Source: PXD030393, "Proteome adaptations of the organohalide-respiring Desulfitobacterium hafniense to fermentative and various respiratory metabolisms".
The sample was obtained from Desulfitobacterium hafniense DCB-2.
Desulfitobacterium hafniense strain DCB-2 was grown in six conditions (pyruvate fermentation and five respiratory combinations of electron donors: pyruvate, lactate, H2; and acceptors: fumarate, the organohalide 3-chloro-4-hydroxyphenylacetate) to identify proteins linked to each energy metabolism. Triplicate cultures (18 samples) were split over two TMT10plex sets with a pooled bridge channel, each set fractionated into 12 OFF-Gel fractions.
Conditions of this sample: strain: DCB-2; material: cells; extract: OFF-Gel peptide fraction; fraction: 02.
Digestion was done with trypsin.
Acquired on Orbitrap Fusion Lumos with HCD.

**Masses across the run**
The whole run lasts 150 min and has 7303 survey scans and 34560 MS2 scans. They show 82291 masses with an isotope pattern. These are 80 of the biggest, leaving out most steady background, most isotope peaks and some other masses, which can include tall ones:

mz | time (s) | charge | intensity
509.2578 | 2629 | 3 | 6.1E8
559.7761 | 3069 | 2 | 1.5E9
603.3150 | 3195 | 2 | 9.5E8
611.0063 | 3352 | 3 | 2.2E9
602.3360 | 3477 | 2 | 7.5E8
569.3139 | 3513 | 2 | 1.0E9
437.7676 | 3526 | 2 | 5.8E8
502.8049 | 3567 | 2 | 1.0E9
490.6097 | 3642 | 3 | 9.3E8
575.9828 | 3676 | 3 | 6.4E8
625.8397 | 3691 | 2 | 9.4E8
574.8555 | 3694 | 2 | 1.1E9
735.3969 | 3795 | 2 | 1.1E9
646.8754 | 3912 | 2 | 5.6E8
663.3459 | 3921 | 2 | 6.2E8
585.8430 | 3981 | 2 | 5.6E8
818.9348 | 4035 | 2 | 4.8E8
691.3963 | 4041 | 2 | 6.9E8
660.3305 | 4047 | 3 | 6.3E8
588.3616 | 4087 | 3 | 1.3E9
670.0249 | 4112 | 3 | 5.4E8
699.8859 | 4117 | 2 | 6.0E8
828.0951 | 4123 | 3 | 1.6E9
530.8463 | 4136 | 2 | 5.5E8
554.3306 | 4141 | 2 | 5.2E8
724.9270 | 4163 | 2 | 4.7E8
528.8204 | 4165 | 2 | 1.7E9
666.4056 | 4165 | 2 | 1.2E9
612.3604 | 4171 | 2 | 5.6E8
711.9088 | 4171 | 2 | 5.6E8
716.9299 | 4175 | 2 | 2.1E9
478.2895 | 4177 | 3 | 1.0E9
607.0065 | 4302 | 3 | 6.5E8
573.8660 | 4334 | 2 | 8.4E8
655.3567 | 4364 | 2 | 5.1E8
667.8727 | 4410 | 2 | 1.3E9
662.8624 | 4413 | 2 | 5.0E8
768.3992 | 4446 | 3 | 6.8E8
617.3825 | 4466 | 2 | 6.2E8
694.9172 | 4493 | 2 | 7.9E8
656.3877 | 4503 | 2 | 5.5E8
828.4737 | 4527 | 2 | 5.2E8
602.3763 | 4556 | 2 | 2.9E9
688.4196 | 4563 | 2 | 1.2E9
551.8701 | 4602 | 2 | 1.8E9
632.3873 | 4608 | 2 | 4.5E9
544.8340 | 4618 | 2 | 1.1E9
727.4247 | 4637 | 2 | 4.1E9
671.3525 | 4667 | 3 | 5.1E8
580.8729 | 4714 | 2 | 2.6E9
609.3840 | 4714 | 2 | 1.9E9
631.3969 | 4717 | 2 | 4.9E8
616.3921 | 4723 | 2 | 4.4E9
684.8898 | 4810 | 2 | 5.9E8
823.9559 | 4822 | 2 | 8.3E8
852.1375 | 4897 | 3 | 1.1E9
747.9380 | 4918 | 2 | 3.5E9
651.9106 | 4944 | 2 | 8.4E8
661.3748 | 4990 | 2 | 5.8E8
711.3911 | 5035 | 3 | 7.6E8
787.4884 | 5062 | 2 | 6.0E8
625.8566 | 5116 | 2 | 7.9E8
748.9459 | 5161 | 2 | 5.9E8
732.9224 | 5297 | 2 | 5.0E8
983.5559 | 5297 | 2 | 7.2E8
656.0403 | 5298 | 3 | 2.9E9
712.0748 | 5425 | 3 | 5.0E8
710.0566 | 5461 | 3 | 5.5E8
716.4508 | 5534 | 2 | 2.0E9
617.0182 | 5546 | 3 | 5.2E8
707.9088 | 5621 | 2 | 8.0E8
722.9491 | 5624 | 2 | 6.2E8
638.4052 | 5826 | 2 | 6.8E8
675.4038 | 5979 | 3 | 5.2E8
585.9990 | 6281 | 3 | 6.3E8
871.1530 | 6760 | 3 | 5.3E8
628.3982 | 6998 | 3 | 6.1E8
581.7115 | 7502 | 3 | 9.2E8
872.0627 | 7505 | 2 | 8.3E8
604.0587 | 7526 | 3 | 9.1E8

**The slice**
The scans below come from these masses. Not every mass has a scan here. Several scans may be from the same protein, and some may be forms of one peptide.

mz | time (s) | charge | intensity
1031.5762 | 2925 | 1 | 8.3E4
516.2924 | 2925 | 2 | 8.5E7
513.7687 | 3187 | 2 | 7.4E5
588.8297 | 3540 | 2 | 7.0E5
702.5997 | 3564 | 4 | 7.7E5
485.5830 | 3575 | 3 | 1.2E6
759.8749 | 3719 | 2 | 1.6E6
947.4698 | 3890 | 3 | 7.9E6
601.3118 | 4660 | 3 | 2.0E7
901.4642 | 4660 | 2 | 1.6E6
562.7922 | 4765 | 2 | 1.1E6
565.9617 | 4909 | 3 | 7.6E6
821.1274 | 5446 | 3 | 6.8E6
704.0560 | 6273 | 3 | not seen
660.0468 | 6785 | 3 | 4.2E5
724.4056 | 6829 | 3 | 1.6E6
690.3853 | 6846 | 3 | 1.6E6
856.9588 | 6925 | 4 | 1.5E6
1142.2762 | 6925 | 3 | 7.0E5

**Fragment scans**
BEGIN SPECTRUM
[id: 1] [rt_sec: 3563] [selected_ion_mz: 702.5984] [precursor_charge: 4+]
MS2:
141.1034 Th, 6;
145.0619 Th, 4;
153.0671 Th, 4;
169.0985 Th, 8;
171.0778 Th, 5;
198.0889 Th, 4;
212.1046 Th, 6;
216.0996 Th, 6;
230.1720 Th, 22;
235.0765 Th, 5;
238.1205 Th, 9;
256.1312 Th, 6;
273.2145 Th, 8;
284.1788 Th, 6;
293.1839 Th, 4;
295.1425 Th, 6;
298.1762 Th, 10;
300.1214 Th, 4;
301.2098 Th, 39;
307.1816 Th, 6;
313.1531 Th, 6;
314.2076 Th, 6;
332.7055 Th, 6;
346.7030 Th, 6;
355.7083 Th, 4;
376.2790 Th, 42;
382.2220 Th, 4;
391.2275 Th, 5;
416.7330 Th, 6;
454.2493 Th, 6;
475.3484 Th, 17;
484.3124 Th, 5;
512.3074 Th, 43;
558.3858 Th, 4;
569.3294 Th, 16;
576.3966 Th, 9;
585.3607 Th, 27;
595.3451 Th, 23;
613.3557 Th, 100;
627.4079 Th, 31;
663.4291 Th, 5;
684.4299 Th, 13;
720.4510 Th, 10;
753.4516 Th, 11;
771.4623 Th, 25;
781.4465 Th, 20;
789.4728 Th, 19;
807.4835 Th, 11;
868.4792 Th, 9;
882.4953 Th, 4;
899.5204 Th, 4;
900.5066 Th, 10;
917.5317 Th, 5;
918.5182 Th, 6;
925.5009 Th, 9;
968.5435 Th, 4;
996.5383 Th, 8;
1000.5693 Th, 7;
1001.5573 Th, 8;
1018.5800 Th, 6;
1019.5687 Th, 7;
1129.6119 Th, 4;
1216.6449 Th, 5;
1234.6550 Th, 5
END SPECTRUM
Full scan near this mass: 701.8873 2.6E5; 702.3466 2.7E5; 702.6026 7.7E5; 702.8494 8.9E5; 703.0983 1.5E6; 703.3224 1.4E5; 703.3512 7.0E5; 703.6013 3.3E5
Interpretation: [TMT6plex]-APNTPASGANGDGSM[Oxidation]SQTQ[Ammonia-loss]SGSTVK[TMT6plex] [medium]; else [TMT6plex]-APNTPASGANGDGSM[Oxidation]SQ[Ammonia-loss]TQSGSTVK[TMT6plex] [very low]
The peaks do not settle the modification site.
Source protein: Protease 1 (P15636, Achromobacter lyticus), a common contaminant, if the peptide is right
Fragment assignments (first sequence):
y(1)+: 376.2790
y(2)+: 475.3484
y(3)+: 576.3966
y(4)+: 663.4291
y(5)+: 720.4510
y(6)+: 807.4835
y(7)+: 918.5182
y(8)+: 1019.5687
y(10)+: 1234.6550
b(1)+: 301.2098
b(3)+: 512.3074
b(4)+: 613.3557
b(6)+: 781.4465
b(7)+: 868.4792
b(8)+: 925.5009
b(9)+: 996.5383
y(3)-H2O+: 558.3858
y(6)-H2O+: 789.4728
y(7)-H2O+: 900.5066
y(8)-H2O+: 1001.5573
y(9)-H2O+: 1129.6119
y(10)-H2O+: 1216.6449
b(4)-H2O+: 595.3451
a(1)+: 273.2145
a(3)+: 484.3124
a(4)+: 585.3607
a(6)+: 753.4516
a(9)+: 968.5435
internal-PA-CO: 141.1034
internal-SG: 145.0619
internal-PA: 169.0985
internal-NT-H2O: 198.0889
internal-PN: 212.1046
internal-NT: 216.0996
internal-SM[Oxidation]: 235.0765
internal-PAS-H2O: 238.1205
internal-PAS: 256.1312
internal-PNT-H2O: 295.1425
internal-TQ[Ammonia-loss]S: 300.1214
internal-PNT: 313.1531
intact tag: 230.1720

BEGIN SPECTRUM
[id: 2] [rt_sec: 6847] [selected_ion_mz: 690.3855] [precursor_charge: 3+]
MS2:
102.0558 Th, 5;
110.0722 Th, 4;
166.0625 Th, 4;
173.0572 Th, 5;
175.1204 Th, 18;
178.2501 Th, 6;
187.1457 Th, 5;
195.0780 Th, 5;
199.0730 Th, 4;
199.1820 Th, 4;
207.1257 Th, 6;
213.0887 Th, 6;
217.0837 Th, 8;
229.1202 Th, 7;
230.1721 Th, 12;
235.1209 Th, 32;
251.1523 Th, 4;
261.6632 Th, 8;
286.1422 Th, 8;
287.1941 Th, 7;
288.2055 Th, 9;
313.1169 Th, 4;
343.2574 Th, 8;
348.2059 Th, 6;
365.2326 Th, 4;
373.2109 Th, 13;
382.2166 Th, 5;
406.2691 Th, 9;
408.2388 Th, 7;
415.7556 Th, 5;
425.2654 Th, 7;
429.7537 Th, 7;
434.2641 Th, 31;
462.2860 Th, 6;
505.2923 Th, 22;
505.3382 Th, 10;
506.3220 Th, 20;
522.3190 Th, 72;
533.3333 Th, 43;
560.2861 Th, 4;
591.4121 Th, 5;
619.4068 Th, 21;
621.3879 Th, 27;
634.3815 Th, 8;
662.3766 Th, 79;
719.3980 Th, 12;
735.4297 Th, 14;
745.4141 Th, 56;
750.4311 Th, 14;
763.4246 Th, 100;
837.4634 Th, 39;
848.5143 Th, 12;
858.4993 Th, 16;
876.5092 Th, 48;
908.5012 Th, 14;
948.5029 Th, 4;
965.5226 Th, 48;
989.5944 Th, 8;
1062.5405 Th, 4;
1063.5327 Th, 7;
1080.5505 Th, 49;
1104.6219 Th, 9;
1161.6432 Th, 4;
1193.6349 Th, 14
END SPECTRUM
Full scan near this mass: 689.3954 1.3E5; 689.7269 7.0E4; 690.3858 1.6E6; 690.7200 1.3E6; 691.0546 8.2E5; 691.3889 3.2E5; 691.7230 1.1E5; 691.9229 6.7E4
Interpretation: [TMT6plex]-GFVETLLDGASEVPHLR [high]
Source protein: histidine kinase (Dhaf_4049, B8FT43)
Fragment assignments:
y(1)+: 175.1204
y(2)+: 288.2055
y(3)+: 425.2654
y(4)+: 522.3190
y(4)++: 261.6632
y(5)+: 621.3879
y(6)+: 750.4311
y(7)+: 837.4634
y(8)+: 908.5012
y(9)+: 965.5226
y(10)+: 1080.5505
y(11)+: 1193.6349
b(1)+: 287.1941
b(2)+: 434.2641
b(3)+: 533.3333
b(4)+: 662.3766
b(5)+: 763.4246
b(6)+: 876.5092
b(7)+: 989.5944
b(8)+: 1104.6219
b(9)+: 1161.6432
y(3)-NH3+: 408.2388
y(4)-NH3+: 505.2923
y(9)-NH3+: 948.5029
y(10)-H2O+: 1062.5405
y(10)-NH3+: 1063.5327
b(5)-H2O+: 745.4141
b(6)-H2O+: 858.4993
a(2)+: 406.2691
a(3)+: 505.3382
a(4)+: 634.3815
a(5)+: 735.4297
a(6)+: 848.5143
internal-DG: 173.0572
internal-SE-H2O: 199.0730
internal-PH-CO: 207.1257
internal-SE: 217.0837
internal-VE: 229.1202
internal-PH: 235.1209
internal-HL: 251.1523
internal-LDG: 286.1422
internal-PHL: 348.2059
imm(E): 102.0558
imm(H): 110.0722
intact tag: 230.1721

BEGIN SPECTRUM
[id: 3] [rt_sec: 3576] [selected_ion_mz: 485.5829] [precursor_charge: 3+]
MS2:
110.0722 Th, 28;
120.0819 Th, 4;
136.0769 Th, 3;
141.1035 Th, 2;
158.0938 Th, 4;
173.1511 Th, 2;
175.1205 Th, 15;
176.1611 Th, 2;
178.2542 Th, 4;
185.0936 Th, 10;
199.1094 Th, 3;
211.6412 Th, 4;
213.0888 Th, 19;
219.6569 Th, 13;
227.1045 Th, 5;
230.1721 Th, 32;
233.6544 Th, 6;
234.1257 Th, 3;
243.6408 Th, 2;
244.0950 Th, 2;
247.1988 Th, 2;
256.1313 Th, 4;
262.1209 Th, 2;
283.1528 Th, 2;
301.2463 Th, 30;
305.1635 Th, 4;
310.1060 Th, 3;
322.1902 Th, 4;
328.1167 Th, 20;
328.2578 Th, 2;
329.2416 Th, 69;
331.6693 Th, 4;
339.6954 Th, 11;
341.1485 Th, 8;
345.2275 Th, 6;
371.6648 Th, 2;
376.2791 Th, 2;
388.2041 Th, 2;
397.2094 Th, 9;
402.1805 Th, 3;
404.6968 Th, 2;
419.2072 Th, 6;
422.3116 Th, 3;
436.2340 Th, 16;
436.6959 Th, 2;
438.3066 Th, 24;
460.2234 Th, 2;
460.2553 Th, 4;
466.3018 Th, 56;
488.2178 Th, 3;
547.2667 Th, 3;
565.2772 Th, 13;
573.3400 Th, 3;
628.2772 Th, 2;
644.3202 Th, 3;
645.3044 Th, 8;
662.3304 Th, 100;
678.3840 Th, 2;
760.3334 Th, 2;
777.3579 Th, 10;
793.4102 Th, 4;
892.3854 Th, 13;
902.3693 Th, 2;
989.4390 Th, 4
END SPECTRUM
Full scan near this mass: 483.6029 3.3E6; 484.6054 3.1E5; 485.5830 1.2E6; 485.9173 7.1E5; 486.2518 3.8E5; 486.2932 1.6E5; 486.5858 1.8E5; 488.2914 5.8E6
Interpretation: [TMT6plex]-VHPDDPENFR [high]
Source protein: O-acetylhomoserine/O-acetylserine sulfhydrylase (Dhaf_1146, B8G0Z0)
Fragment assignments:
y(1)+: 175.1205
y(2)+: 322.1902
y(3)+: 436.2340
y(4)+: 565.2772
y(5)+: 662.3304
y(5)++: 331.6693
y(6)+: 777.3579
y(7)+: 892.3854
y(8)+: 989.4390
b(1)+: 329.2416
b(2)+: 466.3018
b(2)++: 233.6544
b(4)+: 678.3840
b(4)++: 339.6954
b(5)+: 793.4102
b(5)++: 397.2094
y(1)-NH3+: 158.0938
y(2)-NH3+: 305.1635
y(3)-NH3+: 419.2072
y(4)-H2O+: 547.2667
y(5)-H2O+: 644.3202
y(5)-NH3+: 645.3044
y(6)-NH3+: 760.3334
b(5)-H2O++: 388.2041
a(1)+: 301.2463
a(2)+: 438.3066
internal-PD-CO: 185.0936
internal-PE-CO: 199.1094
internal-PD: 213.0888
internal-PE: 227.1045
internal-NF-CO: 234.1257
internal-EN: 244.0950
internal-NF: 262.1209
internal-PDD: 328.1167
internal-PEN: 341.1485
internal-PENF: 488.2178
imm(H): 110.0722
imm(F): 120.0819
intact tag: 230.1721

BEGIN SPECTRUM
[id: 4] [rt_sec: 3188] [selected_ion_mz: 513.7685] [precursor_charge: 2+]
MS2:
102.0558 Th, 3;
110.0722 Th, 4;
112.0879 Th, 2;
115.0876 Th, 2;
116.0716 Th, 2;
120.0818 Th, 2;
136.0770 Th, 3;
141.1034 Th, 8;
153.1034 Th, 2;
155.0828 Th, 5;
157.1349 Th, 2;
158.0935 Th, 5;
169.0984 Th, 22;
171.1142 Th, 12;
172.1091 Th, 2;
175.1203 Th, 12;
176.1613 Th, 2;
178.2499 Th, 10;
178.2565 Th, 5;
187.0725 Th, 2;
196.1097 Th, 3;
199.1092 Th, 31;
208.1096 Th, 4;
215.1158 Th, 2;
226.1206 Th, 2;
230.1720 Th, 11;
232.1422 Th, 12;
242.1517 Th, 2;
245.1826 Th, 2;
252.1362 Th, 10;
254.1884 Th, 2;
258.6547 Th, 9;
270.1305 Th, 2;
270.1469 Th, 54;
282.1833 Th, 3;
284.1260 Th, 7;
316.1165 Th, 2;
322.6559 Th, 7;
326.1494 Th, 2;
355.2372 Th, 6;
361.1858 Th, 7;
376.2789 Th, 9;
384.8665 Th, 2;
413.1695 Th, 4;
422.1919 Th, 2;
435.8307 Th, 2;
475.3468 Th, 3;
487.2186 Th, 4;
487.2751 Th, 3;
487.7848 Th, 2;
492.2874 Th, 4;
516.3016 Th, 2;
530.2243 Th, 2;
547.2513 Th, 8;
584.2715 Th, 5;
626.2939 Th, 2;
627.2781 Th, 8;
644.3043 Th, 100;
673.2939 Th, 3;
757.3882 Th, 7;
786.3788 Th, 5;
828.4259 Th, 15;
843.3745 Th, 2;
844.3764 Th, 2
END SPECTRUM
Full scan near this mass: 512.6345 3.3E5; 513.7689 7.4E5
Interpretation: TPAIPGEEGR [high]
Source protein: Oxidoreductase domain protein (Dhaf_4503, B8FWK6)
Fragment assignments:
y(1)+: 175.1203
y(2)+: 232.1422
y(3)+: 361.1858
y(5)+: 547.2513
y(6)+: 644.3043
y(6)++: 322.6559
y(7)+: 757.3882
y(8)+: 828.4259
b(2)+: 199.1092
b(3)+: 270.1469
y(1)-NH3+: 158.0935
y(2)-NH3+: 215.1158
y(5)-NH3+: 530.2243
y(6)-H2O+: 626.2939
y(6)-NH3+: 627.2781
b(3)-H2O+: 252.1362
a(2)+: 171.1142
a(3)+: 242.1517
internal-PA-CO: 141.1034
internal-PG: 155.0828
internal-PA: 169.0984
internal-GE: 187.0725
internal-PAI: 282.1833
internal-PGE: 284.1260
internal-GEE: 316.1165
internal-PGEE: 413.1695
imm(E): 102.0558
imm(R-NH3): 112.0879

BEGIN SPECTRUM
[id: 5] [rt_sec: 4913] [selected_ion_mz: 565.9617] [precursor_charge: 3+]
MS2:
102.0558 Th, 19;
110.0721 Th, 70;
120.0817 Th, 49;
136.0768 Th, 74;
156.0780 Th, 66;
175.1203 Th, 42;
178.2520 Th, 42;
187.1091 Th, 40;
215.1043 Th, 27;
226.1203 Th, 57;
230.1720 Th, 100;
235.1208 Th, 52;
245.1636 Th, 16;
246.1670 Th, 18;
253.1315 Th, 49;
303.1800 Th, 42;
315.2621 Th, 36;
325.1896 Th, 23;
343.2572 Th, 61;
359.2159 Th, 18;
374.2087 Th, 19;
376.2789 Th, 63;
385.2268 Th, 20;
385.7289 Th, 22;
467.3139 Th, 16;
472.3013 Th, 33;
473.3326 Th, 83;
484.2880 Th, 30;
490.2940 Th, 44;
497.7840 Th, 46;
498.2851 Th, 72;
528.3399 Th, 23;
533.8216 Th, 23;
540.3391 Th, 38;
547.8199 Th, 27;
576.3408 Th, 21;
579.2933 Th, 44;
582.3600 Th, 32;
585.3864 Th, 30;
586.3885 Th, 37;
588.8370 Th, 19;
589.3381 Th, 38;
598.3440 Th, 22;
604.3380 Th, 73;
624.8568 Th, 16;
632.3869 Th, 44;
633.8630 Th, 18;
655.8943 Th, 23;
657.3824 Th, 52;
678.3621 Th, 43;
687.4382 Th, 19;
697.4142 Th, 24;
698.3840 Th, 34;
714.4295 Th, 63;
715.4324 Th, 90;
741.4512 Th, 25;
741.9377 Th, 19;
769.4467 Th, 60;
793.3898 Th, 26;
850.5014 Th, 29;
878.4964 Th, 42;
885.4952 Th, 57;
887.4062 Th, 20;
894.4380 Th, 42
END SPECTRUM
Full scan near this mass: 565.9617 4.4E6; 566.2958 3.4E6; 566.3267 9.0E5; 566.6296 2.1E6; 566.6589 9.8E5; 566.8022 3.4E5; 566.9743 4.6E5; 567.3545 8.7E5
Interpretation: [TMT6plex]-IM[Oxidation]NPTTDVFEQR [high]
Source protein: O-acetylhomoserine/O-acetylserine sulfhydrylase (Dhaf_1146, B8G0Z0)
Fragment assignments:
y(1)+: 175.1203
y(2)+: 303.1800
y(4)+: 579.2933
y(5)+: 678.3621
y(6)+: 793.3898
y(7)+: 894.4380
b(1)+: 343.2572
b(2)+: 490.2940
b(3)+: 604.3380
b(3)-CH4SO+: 540.3391
a(1)+: 315.2621
a(3)+: 576.3408
imm(E): 102.0558
imm(F): 120.0817
intact tag: 230.1720

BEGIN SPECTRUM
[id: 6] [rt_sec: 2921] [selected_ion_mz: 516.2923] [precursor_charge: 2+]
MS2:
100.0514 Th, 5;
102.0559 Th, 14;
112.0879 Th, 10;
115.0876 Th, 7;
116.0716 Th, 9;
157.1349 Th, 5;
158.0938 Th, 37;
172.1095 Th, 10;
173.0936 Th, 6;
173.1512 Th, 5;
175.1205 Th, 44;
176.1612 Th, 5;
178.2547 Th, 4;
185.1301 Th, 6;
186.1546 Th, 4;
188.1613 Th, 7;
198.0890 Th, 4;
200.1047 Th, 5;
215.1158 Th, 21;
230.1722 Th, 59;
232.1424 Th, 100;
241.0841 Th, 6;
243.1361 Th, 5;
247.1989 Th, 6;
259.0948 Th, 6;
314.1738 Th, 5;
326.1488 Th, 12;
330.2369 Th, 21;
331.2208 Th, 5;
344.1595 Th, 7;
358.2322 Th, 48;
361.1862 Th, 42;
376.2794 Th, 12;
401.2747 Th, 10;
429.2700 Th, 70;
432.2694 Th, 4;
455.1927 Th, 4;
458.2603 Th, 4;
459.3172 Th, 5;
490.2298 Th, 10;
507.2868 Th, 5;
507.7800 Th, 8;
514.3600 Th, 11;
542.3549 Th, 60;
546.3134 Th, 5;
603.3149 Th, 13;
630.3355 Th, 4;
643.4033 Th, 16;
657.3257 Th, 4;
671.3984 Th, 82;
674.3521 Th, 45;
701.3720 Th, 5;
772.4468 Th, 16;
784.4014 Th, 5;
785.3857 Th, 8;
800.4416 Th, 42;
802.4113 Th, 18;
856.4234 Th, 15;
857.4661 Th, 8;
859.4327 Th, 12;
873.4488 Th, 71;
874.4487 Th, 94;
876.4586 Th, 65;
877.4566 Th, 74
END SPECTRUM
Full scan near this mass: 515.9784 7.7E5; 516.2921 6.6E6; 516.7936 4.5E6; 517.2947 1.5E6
Interpretation: [TMT6plex]-QALEEGR [high]
Source protein: Oxidoreductase domain protein (Dhaf_4503, B8FWK6)
Fragment assignments:
y(1)+: 175.1205
y(2)+: 232.1424
y(3)+: 361.1862
y(4)+: 490.2298
y(5)+: 603.3149
y(6)+: 674.3521
b(1)+: 358.2322
b(2)+: 429.2700
b(3)+: 542.3549
b(4)+: 671.3984
b(5)+: 800.4416
b(6)+: 857.4661
y(1)-NH3+: 158.0938
y(2)-NH3+: 215.1158
y(3)-NH3+: 344.1595
y(6)-NH3+: 657.3257
a(1)+: 330.2369
a(2)+: 401.2747
a(3)+: 514.3600
a(4)+: 643.4033
a(5)+: 772.4468
precursor-H2O++: 507.2868
precursor-NH3++: 507.7800
internal-AL-CO: 157.1349
internal-AL: 185.1301
internal-EE-H2O: 241.0841
internal-LE: 243.1361
internal-EE: 259.0948
internal-ALE: 314.1738
imm(E): 102.0559
imm(R-NH3): 112.0879
intact tag: 230.1722

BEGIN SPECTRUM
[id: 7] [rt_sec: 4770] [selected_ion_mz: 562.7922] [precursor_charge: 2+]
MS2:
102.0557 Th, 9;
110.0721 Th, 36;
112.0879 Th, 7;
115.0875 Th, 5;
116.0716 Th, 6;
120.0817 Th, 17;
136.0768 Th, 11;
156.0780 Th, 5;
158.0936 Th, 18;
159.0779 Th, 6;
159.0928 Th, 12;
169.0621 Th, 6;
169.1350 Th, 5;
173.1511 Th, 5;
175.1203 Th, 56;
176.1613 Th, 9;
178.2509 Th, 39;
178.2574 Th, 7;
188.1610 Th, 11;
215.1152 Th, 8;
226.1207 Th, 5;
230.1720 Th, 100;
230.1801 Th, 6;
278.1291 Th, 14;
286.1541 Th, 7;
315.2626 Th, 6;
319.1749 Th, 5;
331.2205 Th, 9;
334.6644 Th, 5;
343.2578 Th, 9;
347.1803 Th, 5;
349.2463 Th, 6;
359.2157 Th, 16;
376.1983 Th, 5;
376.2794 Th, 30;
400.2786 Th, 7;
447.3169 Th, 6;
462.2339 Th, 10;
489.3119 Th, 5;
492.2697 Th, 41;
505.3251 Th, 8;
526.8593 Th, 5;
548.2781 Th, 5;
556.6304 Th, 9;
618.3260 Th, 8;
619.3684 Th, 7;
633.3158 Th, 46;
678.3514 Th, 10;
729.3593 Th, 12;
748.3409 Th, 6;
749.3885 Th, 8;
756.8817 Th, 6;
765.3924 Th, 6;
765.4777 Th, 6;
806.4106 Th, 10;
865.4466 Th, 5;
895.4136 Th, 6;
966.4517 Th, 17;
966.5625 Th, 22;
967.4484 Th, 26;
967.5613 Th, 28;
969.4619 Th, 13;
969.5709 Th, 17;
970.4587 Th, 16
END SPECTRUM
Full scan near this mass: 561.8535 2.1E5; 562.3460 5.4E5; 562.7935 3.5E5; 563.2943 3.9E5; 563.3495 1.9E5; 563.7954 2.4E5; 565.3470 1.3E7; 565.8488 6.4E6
Interpretation: [TMT6plex]-FDWAGSGR [high]
Source protein: O-acetylhomoserine/O-acetylserine sulfhydrylase (Dhaf_1146, B8G0Z0)
Fragment assignments:
y(1)+: 175.1203
y(3)+: 319.1749
y(4)+: 376.1983
y(6)+: 633.3158
y(7)+: 748.3409
b(2)+: 492.2697
b(3)+: 678.3514
b(4)+: 749.3885
b(5)+: 806.4106
y(1)-NH3+: 158.0936
y(2)-NH3+: 215.1152
a(1)+: 349.2463
imm(R-NH3): 112.0879
imm(F): 120.0817
imm(W): 159.0928
intact tag: 230.1720

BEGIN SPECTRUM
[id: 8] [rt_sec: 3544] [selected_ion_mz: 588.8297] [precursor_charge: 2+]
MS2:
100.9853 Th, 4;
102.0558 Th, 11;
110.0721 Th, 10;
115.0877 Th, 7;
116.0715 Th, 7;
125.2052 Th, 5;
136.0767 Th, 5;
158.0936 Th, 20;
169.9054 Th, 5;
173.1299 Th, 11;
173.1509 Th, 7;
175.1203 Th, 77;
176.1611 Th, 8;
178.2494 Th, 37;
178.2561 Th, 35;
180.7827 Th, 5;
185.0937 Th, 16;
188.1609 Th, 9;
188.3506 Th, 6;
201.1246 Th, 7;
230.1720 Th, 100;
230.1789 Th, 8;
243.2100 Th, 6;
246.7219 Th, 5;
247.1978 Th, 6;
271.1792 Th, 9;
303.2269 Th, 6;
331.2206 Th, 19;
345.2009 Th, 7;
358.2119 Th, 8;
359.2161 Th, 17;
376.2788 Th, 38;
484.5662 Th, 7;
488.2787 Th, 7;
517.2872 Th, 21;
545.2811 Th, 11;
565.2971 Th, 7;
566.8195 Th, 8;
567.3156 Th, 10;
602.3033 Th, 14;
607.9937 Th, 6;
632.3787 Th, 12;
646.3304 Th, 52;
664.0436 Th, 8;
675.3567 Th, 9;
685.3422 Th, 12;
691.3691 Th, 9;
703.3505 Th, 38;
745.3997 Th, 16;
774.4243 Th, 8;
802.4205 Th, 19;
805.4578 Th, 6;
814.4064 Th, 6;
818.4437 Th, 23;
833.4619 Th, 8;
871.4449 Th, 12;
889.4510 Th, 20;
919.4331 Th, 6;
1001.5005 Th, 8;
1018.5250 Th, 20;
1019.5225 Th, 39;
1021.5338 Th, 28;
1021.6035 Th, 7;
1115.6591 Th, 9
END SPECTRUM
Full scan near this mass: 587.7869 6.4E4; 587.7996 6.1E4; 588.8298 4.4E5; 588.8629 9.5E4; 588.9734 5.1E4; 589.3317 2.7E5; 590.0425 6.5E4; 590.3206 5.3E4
Interpretation: [TMT6plex]-EGEGTVSLR [high]
Source protein: Stage 0 sporulation protein A homolog (Dhaf_0493, B8FU11)
Fragment assignments:
y(1)+: 175.1203
y(6)+: 632.3787
y(8)+: 818.4437
b(1)+: 359.2161
b(3)+: 545.2811
b(4)+: 602.3033
b(5)+: 703.3505
b(6)+: 802.4205
b(7)+: 889.4510
y(1)-NH3+: 158.0936
y(2)-NH3+: 271.1792
y(3)-NH3+: 358.2119
b(5)-H2O+: 685.3422
b(7)-H2O+: 871.4449
a(1)+: 331.2206
a(3)+: 517.2872
a(5)+: 675.3567
a(6)+: 774.4243
imm(E): 102.0558
intact tag: 230.1720

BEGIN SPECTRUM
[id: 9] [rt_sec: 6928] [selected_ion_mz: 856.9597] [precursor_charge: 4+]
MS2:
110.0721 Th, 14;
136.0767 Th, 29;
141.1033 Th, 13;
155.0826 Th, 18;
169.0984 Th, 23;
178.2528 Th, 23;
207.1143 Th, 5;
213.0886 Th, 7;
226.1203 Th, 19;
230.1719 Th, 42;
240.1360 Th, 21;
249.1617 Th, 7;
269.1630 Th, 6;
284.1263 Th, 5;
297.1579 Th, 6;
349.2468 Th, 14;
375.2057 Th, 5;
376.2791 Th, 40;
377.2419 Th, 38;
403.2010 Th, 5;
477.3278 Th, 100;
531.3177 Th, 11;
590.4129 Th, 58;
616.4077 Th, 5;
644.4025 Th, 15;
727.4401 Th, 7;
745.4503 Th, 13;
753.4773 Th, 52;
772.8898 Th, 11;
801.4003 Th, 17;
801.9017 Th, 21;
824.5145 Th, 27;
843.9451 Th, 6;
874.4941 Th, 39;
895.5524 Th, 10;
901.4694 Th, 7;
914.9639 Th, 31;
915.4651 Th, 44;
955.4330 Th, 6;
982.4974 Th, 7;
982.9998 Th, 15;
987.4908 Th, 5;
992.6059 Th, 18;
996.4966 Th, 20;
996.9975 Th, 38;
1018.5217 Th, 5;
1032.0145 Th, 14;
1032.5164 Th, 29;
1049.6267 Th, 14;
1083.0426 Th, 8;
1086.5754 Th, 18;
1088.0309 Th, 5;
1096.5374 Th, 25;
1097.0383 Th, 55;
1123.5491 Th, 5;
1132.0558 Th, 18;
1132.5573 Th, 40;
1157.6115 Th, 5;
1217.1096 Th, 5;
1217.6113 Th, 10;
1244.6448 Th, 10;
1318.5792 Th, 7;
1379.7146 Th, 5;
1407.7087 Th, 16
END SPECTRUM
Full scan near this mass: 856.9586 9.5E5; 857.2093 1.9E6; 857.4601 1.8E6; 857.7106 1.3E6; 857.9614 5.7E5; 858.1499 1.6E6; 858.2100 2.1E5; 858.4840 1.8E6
Interpretation: [TMT6plex]-FPGLTEPDASYHGLNYAEALGPAAYITK[TMT6plex] [high]
Source protein: O-acetylhomoserine/O-acetylserine sulfhydrylase (Dhaf_1146, B8G0Z0)
Fragment assignments:
y(1)+: 376.2791
y(2)+: 477.3278
y(3)+: 590.4129
y(4)+: 753.4773
y(5)+: 824.5145
y(6)+: 895.5524
y(7)+: 992.6059
y(8)+: 1049.6267
b(1)+: 377.2419
b(3)+: 531.3177
b(4)+: 644.4025
b(5)+: 745.4503
b(6)+: 874.4941
b(8)+: 1086.5754
b(9)+: 1157.6115
b(10)+: 1244.6448
b(11)+: 1407.7087
b(12)++: 772.8898
b(13)++: 801.4003
b(15)++: 914.9639
b(16)++: 996.4966
b(17)++: 1032.0145
b(18)++: 1096.5374
b(19)++: 1132.0558
b(21)++: 1217.1096
b(5)-H2O+: 727.4401
b(16)-H2O++: 987.4908
b(18)-NH3++: 1088.0309
b(19)-NH3++: 1123.5491
a(1)+: 349.2468
a(4)+: 616.4077
a(11)+: 1379.7146
internal-PA-CO: 141.1033
internal-PG: 155.0826
internal-PA: 169.0984
internal-PD: 213.0886
internal-GPA: 226.1203
internal-PAA: 240.1360
internal-PDA: 284.1263
internal-GPAA: 297.1579
internal-PAAY: 403.2010
imm(H): 110.0721
imm(Y): 136.0767
intact tag: 230.1719
b(13)++ M+1: 801.9017
b(15)++ M+1: 915.4651
b(16)++ M+1: 996.9975
b(17)++ M+1: 1032.5164
b(18)++ M+1: 1097.0383
b(19)++ M+1: 1132.5573
b(21)++ M+1: 1217.6113

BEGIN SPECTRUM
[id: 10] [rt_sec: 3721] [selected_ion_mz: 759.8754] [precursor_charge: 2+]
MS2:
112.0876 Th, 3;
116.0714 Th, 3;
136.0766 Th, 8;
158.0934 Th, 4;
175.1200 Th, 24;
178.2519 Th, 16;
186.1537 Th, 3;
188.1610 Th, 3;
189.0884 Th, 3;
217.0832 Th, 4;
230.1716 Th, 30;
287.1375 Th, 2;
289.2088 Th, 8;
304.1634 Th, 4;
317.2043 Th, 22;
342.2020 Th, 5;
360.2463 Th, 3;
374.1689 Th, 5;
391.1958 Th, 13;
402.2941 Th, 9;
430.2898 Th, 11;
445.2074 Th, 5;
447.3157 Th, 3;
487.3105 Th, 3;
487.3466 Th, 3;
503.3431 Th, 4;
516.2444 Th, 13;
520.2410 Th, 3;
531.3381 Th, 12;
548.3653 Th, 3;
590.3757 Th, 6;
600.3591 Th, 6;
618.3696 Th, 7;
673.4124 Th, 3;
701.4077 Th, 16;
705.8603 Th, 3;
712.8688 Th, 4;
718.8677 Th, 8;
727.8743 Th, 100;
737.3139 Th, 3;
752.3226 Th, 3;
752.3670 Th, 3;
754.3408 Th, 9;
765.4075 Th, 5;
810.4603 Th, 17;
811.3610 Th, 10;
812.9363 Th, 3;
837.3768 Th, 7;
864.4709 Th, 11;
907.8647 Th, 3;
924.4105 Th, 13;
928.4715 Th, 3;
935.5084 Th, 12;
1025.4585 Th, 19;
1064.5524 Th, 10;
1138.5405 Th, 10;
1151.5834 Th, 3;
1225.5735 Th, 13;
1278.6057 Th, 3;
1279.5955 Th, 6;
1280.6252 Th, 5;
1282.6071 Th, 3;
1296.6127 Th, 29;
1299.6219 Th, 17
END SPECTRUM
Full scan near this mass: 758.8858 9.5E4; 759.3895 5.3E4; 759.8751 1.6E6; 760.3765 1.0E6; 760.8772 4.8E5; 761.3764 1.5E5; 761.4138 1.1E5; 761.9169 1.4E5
Interpretation: [TMT6plex]-SLTSM[Oxidation]YAESER [high]
Source protein: histidine kinase (Dhaf_1006, B8FYH9)
Fragment assignments:
y(1)+: 175.1200
y(2)+: 304.1634
y(3)+: 391.1958
y(4)+: 520.2410
y(6)+: 754.3408
b(1)+: 317.2043
b(2)+: 430.2898
b(3)+: 531.3381
b(4)+: 618.3696
b(5)+: 765.4075
b(6)+: 928.4715
y(1)-NH3+: 158.0934
y(2)-NH3+: 287.1375
y(3)-NH3+: 374.1689
y(6)-NH3+: 737.3139
y(7)-CH4SO+: 837.3768
y(8)-CH4SO+: 924.4105
y(9)-CH4SO+: 1025.4585
y(10)-CH4SO+: 1138.5405
b(4)-H2O+: 600.3591
b(5)-CH4SO+: 701.4077
b(6)-CH4SO+: 864.4709
b(7)-CH4SO+: 935.5084
b(8)-CH4SO+: 1064.5524
b(9)-CH4SO+: 1151.5834
b(10)-CH4SO+: 1280.6252
a(1)+: 289.2088
a(2)+: 402.2941
a(3)+: 503.3431
a(4)+: 590.3757
precursor-CH4SO++: 727.8743
imm(R-NH3): 112.0876
imm(Y): 136.0766
intact tag: 230.1716

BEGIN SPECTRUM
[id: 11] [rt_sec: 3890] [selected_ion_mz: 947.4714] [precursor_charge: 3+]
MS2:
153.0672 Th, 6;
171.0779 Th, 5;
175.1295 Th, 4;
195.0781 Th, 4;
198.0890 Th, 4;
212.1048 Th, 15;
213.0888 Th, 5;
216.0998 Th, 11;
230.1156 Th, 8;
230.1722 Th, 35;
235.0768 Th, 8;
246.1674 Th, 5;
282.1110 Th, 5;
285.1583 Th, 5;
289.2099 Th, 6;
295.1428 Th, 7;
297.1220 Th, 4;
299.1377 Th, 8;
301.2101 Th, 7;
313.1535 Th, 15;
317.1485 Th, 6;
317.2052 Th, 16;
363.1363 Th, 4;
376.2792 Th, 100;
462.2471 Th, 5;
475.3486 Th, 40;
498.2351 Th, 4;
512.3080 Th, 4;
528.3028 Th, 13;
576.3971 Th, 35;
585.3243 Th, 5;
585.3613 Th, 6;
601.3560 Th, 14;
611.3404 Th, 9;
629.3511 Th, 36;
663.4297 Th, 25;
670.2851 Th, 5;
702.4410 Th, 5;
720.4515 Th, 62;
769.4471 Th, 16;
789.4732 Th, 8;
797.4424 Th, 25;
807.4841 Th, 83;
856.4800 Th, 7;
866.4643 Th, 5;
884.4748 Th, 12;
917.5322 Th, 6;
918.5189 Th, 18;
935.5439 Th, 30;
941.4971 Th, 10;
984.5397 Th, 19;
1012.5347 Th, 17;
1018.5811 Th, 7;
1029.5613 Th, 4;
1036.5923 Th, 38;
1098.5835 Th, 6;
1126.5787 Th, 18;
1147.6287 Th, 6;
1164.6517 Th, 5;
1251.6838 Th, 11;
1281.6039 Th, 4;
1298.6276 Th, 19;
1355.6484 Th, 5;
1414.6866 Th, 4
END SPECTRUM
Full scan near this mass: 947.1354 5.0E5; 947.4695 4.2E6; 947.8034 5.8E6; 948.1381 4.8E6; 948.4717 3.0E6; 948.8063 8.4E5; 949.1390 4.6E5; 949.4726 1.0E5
Interpretation: [TMT6plex]-AP[Oxidation]NTPASGANGDGSM[Oxidation]SQTQSGSTVK[TMT6plex] [medium]
Source protein: Protease 1 (P15636, Achromobacter lyticus), a common contaminant, if the peptide is right
Fragment assignments:
y(1)+: 376.2792
y(2)+: 475.3486
y(3)+: 576.3971
y(4)+: 663.4297
y(5)+: 720.4515
y(6)+: 807.4841
y(7)+: 935.5439
y(8)+: 1036.5923
y(9)+: 1164.6517
y(10)+: 1251.6838
b(1)+: 301.2101
b(3)+: 528.3028
b(4)+: 629.3511
b(6)+: 797.4424
b(7)+: 884.4748
b(8)+: 941.4971
b(9)+: 1012.5347
b(10)+: 1126.5787
b(12)+: 1298.6276
b(13)+: 1355.6484
y(5)-H2O+: 702.4410
y(6)-H2O+: 789.4732
y(7)-H2O+: 917.5322
y(7)-NH3+: 918.5189
y(8)-H2O+: 1018.5811
y(9)-NH3+: 1147.6287
b(4)-H2O+: 611.3404
b(7)-H2O+: 866.4643
b(12)-NH3+: 1281.6039
a(4)+: 601.3560
a(6)+: 769.4471
a(7)+: 856.4800
a(9)+: 984.5397
a(10)+: 1098.5835
internal-NT-H2O: 198.0890
internal-QT-H2O: 212.1048
internal-NT: 216.0998
internal-QT: 230.1156
internal-SM[Oxidation]: 235.0768
internal-NTP-H2O: 295.1428
internal-SQT-H2O: 299.1377
internal-NTP: 313.1535
internal-SQT: 317.1485
internal-M[Oxidation]SQ: 363.1363
internal-PASGAN: 498.2351
intact tag: 230.1722

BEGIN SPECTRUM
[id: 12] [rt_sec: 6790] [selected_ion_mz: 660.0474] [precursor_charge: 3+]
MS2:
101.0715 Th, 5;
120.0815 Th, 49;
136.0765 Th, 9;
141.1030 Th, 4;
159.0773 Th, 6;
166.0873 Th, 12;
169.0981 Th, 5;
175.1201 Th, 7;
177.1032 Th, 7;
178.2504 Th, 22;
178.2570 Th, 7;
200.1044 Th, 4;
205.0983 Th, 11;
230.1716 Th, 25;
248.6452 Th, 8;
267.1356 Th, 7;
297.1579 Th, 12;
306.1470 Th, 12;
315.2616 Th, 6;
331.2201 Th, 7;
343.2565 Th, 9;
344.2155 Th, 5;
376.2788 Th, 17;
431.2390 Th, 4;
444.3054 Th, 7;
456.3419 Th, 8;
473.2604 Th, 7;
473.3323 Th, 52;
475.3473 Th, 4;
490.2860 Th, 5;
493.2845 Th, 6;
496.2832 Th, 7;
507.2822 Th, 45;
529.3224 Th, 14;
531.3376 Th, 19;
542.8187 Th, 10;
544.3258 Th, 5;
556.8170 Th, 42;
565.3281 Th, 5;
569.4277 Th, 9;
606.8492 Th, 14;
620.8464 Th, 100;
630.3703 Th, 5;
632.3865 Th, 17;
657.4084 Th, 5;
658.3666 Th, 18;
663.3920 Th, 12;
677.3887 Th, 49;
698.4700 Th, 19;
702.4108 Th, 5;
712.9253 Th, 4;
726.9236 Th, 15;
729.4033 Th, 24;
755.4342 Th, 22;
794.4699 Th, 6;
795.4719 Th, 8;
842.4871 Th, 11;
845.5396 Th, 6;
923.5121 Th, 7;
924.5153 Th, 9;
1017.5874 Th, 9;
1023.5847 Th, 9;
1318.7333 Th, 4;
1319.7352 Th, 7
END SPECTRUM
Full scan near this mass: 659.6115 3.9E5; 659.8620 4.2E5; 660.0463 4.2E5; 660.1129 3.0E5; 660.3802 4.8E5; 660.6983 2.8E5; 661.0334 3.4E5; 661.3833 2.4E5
Interpretation: [TMT6plex]-ILLEFGDTGC[Carbamidomethyl]GIPK[TMT6plex] [high]
Source protein: histidine kinase (Dhaf_4049, B8FT43)
Fragment assignments:
y(1)+: 376.2788
y(2)+: 473.3323
b(1)+: 343.2565
b(2)+: 456.3419
b(3)+: 569.4277
b(4)+: 698.4700
b(5)+: 845.5396
b(7)+: 1017.5874
a(1)+: 315.2616
imm(F): 120.0815
intact tag: 230.1716

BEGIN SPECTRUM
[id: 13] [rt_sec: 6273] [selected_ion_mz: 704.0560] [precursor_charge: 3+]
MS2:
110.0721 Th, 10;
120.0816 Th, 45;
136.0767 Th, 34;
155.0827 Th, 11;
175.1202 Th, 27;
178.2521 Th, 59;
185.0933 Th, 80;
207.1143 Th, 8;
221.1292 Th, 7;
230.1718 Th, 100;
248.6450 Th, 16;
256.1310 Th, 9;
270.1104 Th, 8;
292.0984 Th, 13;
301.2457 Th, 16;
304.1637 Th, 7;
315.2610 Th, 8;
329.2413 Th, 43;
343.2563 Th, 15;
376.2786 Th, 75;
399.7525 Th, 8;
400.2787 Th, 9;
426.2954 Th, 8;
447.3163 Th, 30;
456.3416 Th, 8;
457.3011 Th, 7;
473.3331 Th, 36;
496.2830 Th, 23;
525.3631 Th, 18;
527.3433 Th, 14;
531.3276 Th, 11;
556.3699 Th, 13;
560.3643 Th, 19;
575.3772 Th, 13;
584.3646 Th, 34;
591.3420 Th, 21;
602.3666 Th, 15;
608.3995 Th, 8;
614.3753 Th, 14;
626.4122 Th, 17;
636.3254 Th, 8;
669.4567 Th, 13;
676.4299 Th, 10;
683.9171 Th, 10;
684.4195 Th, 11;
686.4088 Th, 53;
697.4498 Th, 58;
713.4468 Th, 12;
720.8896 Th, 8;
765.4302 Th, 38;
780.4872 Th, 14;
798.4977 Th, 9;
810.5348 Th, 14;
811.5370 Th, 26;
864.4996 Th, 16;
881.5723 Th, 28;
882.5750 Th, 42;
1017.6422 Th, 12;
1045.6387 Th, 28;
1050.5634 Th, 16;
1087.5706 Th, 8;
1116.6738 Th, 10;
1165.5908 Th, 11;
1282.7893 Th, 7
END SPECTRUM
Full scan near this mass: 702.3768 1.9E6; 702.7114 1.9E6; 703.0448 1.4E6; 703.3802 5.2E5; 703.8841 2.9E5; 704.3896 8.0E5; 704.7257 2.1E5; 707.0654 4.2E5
Interpretation: [TMT6plex]-VPVTATFDGEVYAGSLVR [high]
Source protein: DUF1905 domain-containing protein (Dhaf_2321, B8FTB8)
Fragment assignments:
y(1)+: 175.1202
y(5)+: 531.3276
y(6)+: 602.3666
y(7)+: 765.4302
y(8)+: 864.4996
y(10)+: 1050.5634
y(11)+: 1165.5908
b(1)+: 329.2413
b(2)+: 426.2954
b(3)+: 525.3631
b(4)+: 626.4122
b(5)+: 697.4498
b(6)+: 798.4977
b(4)-H2O+: 608.3995
b(6)-H2O+: 780.4872
a(1)+: 301.2457
a(5)+: 669.4567
imm(F): 120.0816
imm(Y): 136.0767
intact tag: 230.1718

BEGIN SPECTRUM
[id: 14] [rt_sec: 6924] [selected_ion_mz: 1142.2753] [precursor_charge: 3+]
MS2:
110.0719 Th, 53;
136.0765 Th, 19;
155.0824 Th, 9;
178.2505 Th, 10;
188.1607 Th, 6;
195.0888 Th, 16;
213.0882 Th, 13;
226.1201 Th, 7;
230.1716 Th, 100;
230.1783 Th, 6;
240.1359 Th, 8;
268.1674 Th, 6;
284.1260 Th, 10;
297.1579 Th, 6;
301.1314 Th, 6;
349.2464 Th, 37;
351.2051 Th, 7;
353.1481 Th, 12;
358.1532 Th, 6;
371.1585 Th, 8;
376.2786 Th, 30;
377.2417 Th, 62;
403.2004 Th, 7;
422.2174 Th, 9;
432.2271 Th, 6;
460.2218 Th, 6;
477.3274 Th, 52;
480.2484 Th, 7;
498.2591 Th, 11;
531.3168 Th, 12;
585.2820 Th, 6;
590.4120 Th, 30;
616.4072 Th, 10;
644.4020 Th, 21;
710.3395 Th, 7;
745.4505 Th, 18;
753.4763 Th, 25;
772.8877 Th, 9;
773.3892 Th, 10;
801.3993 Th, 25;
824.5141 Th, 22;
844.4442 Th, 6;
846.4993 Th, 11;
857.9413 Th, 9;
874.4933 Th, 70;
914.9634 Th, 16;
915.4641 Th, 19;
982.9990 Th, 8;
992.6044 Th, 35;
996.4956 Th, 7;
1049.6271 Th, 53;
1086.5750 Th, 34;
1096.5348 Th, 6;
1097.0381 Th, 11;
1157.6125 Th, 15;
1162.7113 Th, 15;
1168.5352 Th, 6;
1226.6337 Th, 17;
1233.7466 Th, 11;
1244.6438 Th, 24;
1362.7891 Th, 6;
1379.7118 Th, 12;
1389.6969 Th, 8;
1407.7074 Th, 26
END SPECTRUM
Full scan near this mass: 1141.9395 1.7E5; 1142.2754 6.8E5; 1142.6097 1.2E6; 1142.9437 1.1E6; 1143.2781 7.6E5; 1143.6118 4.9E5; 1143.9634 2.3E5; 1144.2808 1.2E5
Same neutral mass as scan 9, at another charge and at about the same time. Recurring here: scan 9's b(18)++, y(1)+, y(2)+, y(3)+, y(4)+, y(5)+, y(7)+ and y(8)+.
Interpretation: [TMT6plex]-FPGLTEPDASYHGLNYAEALGPAAYITK[TMT6plex] [high]
Source protein: O-acetylhomoserine/O-acetylserine sulfhydrylase (Dhaf_1146, B8G0Z0)
Fragment assignments:
y(1)+: 376.2786
y(2)+: 477.3274
y(3)+: 590.4120
y(4)+: 753.4763
y(5)+: 824.5141
y(7)+: 992.6044
y(8)+: 1049.6271
y(9)+: 1162.7113
y(10)+: 1233.7466
y(11)+: 1362.7891
b(1)+: 377.2417
b(3)+: 531.3168
b(4)+: 644.4020
b(5)+: 745.4505
b(6)+: 874.4933
b(8)+: 1086.5750
b(9)+: 1157.6125
b(10)+: 1244.6438
b(11)+: 1407.7074
b(12)++: 772.8877
b(13)++: 801.3993
b(14)++: 857.9413
b(15)++: 914.9634
b(16)++: 996.4956
b(18)++: 1096.5348
b(10)-H2O+: 1226.6337
b(11)-H2O+: 1389.6969
a(1)+: 349.2464
a(4)+: 616.4072
a(6)+: 846.4993
a(11)+: 1379.7118
internal-PG: 155.0824
internal-HG: 195.0888
internal-PD: 213.0882
internal-GPA: 226.1201
internal-PAA: 240.1359
internal-PGL: 268.1674
internal-PDA: 284.1260
internal-GPAA: 297.1579
internal-YH: 301.1314
internal-YHG: 358.1532
internal-PDAS: 371.1585
internal-PAAY: 403.2004
internal-HGLN: 422.2174
internal-PGLTE: 498.2591
imm(H): 110.0719
imm(Y): 136.0765
intact tag: 230.1716
b(12)++ M+1: 773.3892
b(15)++ M+1: 915.4641
b(18)++ M+1: 1097.0381

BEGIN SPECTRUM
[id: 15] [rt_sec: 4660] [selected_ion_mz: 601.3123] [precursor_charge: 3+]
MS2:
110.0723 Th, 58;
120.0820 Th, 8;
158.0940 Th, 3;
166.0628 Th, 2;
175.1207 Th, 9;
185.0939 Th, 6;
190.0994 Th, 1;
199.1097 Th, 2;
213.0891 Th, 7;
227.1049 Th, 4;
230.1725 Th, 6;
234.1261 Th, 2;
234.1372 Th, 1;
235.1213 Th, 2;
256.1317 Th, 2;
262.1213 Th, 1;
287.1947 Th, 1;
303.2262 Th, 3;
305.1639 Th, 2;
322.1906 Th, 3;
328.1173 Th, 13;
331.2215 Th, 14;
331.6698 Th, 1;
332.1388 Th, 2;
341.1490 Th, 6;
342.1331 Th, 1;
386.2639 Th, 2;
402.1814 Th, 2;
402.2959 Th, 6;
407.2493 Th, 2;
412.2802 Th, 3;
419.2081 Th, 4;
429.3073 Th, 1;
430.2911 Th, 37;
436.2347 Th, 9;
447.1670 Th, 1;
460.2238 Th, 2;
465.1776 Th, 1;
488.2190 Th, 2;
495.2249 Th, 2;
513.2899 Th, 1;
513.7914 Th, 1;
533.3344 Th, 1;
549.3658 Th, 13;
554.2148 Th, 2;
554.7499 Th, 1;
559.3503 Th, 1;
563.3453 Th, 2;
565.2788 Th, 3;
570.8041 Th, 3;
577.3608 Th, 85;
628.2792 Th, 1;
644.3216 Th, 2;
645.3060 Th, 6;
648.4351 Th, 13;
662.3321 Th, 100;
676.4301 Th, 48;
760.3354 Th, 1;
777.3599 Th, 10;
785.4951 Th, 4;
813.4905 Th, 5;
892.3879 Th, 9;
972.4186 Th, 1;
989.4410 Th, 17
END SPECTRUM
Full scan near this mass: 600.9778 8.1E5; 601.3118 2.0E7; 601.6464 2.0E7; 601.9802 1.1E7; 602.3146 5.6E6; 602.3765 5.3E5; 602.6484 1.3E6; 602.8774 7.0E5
Against scan 3, the neutral mass is about 347.19 Da heavier. The peaks in common include scan 3's y(2)+, y(3)+, y(4)+, y(5)+, y(5)++, y(6)+, y(7)+ and y(8)+. Shifted by that mass, divided by the ion's charge: scan 3's b(1)+ to 676.4301 (b(4)+ here), b(2)+ to 813.4905 (b(5)+ here), b(2)++ to 407.2493 (b(5)++ here), b(4)++ to 513.2899 (b(7)++ here), b(5)++ to 570.8041 (b(8)++ here).
Interpretation: [TMT6plex]-TVFVHPDDPENFR [high]
Source protein: O-acetylhomoserine/O-acetylserine sulfhydrylase (Dhaf_1146, B8G0Z0)
Fragment assignments:
y(1)+: 175.1207
y(2)+: 322.1906
y(3)+: 436.2347
y(4)+: 565.2788
y(5)+: 662.3321
y(5)++: 331.6698
y(6)+: 777.3599
y(7)+: 892.3879
y(8)+: 989.4410
y(8)++: 495.2249
b(1)+: 331.2215
b(2)+: 430.2911
b(3)+: 577.3608
b(4)+: 676.4301
b(5)+: 813.4905
b(5)++: 407.2493
b(7)++: 513.2899
b(8)++: 570.8041
y(1)-NH3+: 158.0940
y(2)-NH3+: 305.1639
y(3)-NH3+: 419.2081
y(5)-H2O+: 644.3216
y(5)-NH3+: 645.3060
y(6)-NH3+: 760.3354
y(8)-NH3+: 972.4186
y(9)-H2O++: 554.7499
b(2)-H2O+: 412.2802
b(3)-H2O+: 559.3503
a(1)+: 303.2262
a(2)+: 402.2959
a(3)+: 549.3658
a(4)+: 648.4351
a(5)+: 785.4951
internal-PD-CO: 185.0939
internal-PE-CO: 199.1097
internal-PD: 213.0891
internal-PE: 227.1049
internal-NF-CO: 234.1261
internal-HP: 235.1213
internal-NF: 262.1213
internal-PDD: 328.1173
internal-PEN: 341.1490
internal-DPE: 342.1331
internal-HPDD: 465.1776
internal-PENF: 488.2190
internal-PDDPE: 554.2148
imm(H): 110.0723
imm(F): 120.0820
intact tag: 230.1725
b(7)++ M+1: 513.7914

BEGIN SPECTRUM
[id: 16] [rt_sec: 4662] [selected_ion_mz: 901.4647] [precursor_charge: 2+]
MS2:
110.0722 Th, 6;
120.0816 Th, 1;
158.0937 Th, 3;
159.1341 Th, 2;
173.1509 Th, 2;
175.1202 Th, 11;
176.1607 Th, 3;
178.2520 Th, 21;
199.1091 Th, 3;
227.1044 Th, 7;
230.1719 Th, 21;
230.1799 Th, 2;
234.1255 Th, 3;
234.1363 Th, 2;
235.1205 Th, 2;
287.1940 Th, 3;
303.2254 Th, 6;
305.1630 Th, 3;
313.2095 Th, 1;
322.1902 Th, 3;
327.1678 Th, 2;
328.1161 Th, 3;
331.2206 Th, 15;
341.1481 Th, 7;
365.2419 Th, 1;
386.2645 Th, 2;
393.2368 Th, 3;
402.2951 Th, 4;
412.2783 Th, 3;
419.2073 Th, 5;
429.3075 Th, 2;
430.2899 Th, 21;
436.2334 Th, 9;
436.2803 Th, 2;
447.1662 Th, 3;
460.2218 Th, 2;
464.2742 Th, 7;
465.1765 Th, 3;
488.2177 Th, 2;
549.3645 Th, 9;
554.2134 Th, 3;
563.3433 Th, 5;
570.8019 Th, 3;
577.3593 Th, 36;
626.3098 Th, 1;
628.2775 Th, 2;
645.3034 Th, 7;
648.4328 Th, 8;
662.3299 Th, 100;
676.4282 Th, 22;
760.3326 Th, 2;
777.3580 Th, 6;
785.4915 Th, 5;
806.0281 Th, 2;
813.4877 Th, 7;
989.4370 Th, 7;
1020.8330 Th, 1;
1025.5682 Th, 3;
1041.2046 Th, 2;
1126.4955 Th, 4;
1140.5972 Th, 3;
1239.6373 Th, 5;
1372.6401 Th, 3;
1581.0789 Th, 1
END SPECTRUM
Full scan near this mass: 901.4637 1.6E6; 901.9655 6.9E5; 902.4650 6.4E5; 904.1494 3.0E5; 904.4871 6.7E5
Same neutral mass as scan 15, in a different charge state and at about the same time. The peaks in common include scan 15's b(5)+, b(8)++, y(1)+, y(2)+, y(3)+, y(5)+, y(6)+ and y(8)+.
Interpretation: [TMT6plex]-TVFVHPDDPENFR [high]
Source protein: O-acetylhomoserine/O-acetylserine sulfhydrylase (Dhaf_1146, B8G0Z0)
Fragment assignments:
y(1)+: 175.1202
y(2)+: 322.1902
y(3)+: 436.2334
y(5)+: 662.3299
y(6)+: 777.3580
y(8)+: 989.4370
y(9)+: 1126.4955
y(11)+: 1372.6401
b(1)+: 331.2206
b(2)+: 430.2899
b(3)+: 577.3593
b(4)+: 676.4282
b(5)+: 813.4877
b(7)+: 1025.5682
b(8)+: 1140.5972
b(8)++: 570.8019
y(1)-NH3+: 158.0937
y(2)-NH3+: 305.1630
y(3)-NH3+: 419.2073
y(5)-NH3+: 645.3034
y(6)-NH3+: 760.3326
b(2)-H2O+: 412.2783
a(1)+: 303.2254
a(2)+: 402.2951
a(3)+: 549.3645
a(4)+: 648.4328
a(5)+: 785.4915
internal-PE-CO: 199.1091
internal-PE: 227.1044
internal-HP: 235.1205
internal-PDD: 328.1161
internal-PEN: 341.1481
internal-HPDD: 465.1765
internal-PENF: 488.2177
internal-PDDPE: 554.2134
imm(H): 110.0722
imm(F): 120.0816
intact tag: 230.1719

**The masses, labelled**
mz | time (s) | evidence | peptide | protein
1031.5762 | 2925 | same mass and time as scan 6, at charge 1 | [TMT6plex]-QALEEGR | Oxidoreductase domain protein (B8FWK6)
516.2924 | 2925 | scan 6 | [TMT6plex]-QALEEGR | Oxidoreductase domain protein (B8FWK6)
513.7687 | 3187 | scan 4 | TPAIPGEEGR | Oxidoreductase domain protein (B8FWK6)
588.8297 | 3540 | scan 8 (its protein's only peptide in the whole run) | [TMT6plex]-EGEGTVSLR | Stage 0 sporulation protein A homolog (B8FU11) (rests on one peptide)
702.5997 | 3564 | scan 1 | [TMT6plex]-APNTPASGANGDGSM[Oxidation]SQTQ[Ammonia-loss]SGSTVK[TMT6plex] (uncertain) | Protease 1 (P15636) of Achromobacter lyticus, a contaminant, if the peptide is right
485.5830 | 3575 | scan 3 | [TMT6plex]-VHPDDPENFR | O-acetylhomoserine/O-acetylserine sulfhydrylase (B8G0Z0)
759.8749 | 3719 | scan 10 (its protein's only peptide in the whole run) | [TMT6plex]-SLTSM[Oxidation]YAESER | histidine kinase (B8FYH9) (rests on one peptide)
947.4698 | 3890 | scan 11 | [TMT6plex]-AP[Oxidation]NTPASGANGDGSM[Oxidation]SQTQSGSTVK[TMT6plex] (uncertain) | Protease 1 (P15636) of Achromobacter lyticus, a contaminant, if the peptide is right
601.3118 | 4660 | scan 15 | [TMT6plex]-TVFVHPDDPENFR | O-acetylhomoserine/O-acetylserine sulfhydrylase (B8G0Z0)
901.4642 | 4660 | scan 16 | [TMT6plex]-TVFVHPDDPENFR | O-acetylhomoserine/O-acetylserine sulfhydrylase (B8G0Z0)
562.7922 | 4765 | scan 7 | [TMT6plex]-FDWAGSGR | O-acetylhomoserine/O-acetylserine sulfhydrylase (B8G0Z0)
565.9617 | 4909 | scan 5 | [TMT6plex]-IM[Oxidation]NPTTDVFEQR | O-acetylhomoserine/O-acetylserine sulfhydrylase (B8G0Z0)
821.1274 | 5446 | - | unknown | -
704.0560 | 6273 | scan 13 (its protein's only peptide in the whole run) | [TMT6plex]-VPVTATFDGEVYAGSLVR | DUF1905 domain-containing protein (B8FTB8) (rests on one peptide)
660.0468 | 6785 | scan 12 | [TMT6plex]-ILLEFGDTGC[Carbamidomethyl]GIPK[TMT6plex] | histidine kinase (B8FT43)
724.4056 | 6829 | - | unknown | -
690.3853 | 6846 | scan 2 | [TMT6plex]-GFVETLLDGASEVPHLR | histidine kinase (B8FT43)
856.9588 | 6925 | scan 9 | [TMT6plex]-FPGLTEPDASYHGLNYAEALGPAAYITK[TMT6plex] | O-acetylhomoserine/O-acetylserine sulfhydrylase (B8G0Z0)
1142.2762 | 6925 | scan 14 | [TMT6plex]-FPGLTEPDASYHGLNYAEALGPAAYITK[TMT6plex] | O-acetylhomoserine/O-acetylserine sulfhydrylase (B8G0Z0)

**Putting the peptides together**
- Scans 2 and 12: 2 peptides of histidine kinase (Dhaf_4049, B8FT43). These scans cover residues 250-266 and 378-391 of its 468 residues.
- Scans 3, 5, 7, 9, 14, 15 and 16: 5 peptides of O-acetylhomoserine/O-acetylserine sulfhydrylase (Dhaf_1146, B8G0Z0). These scans cover residues 60-71, 130-142 and 228-263 of its 429 residues.
- Scans 4 and 6: 2 peptides of Oxidoreductase domain protein (Dhaf_4503, B8FWK6). These scans cover residues 136-142 and 311-320 of its 345 residues.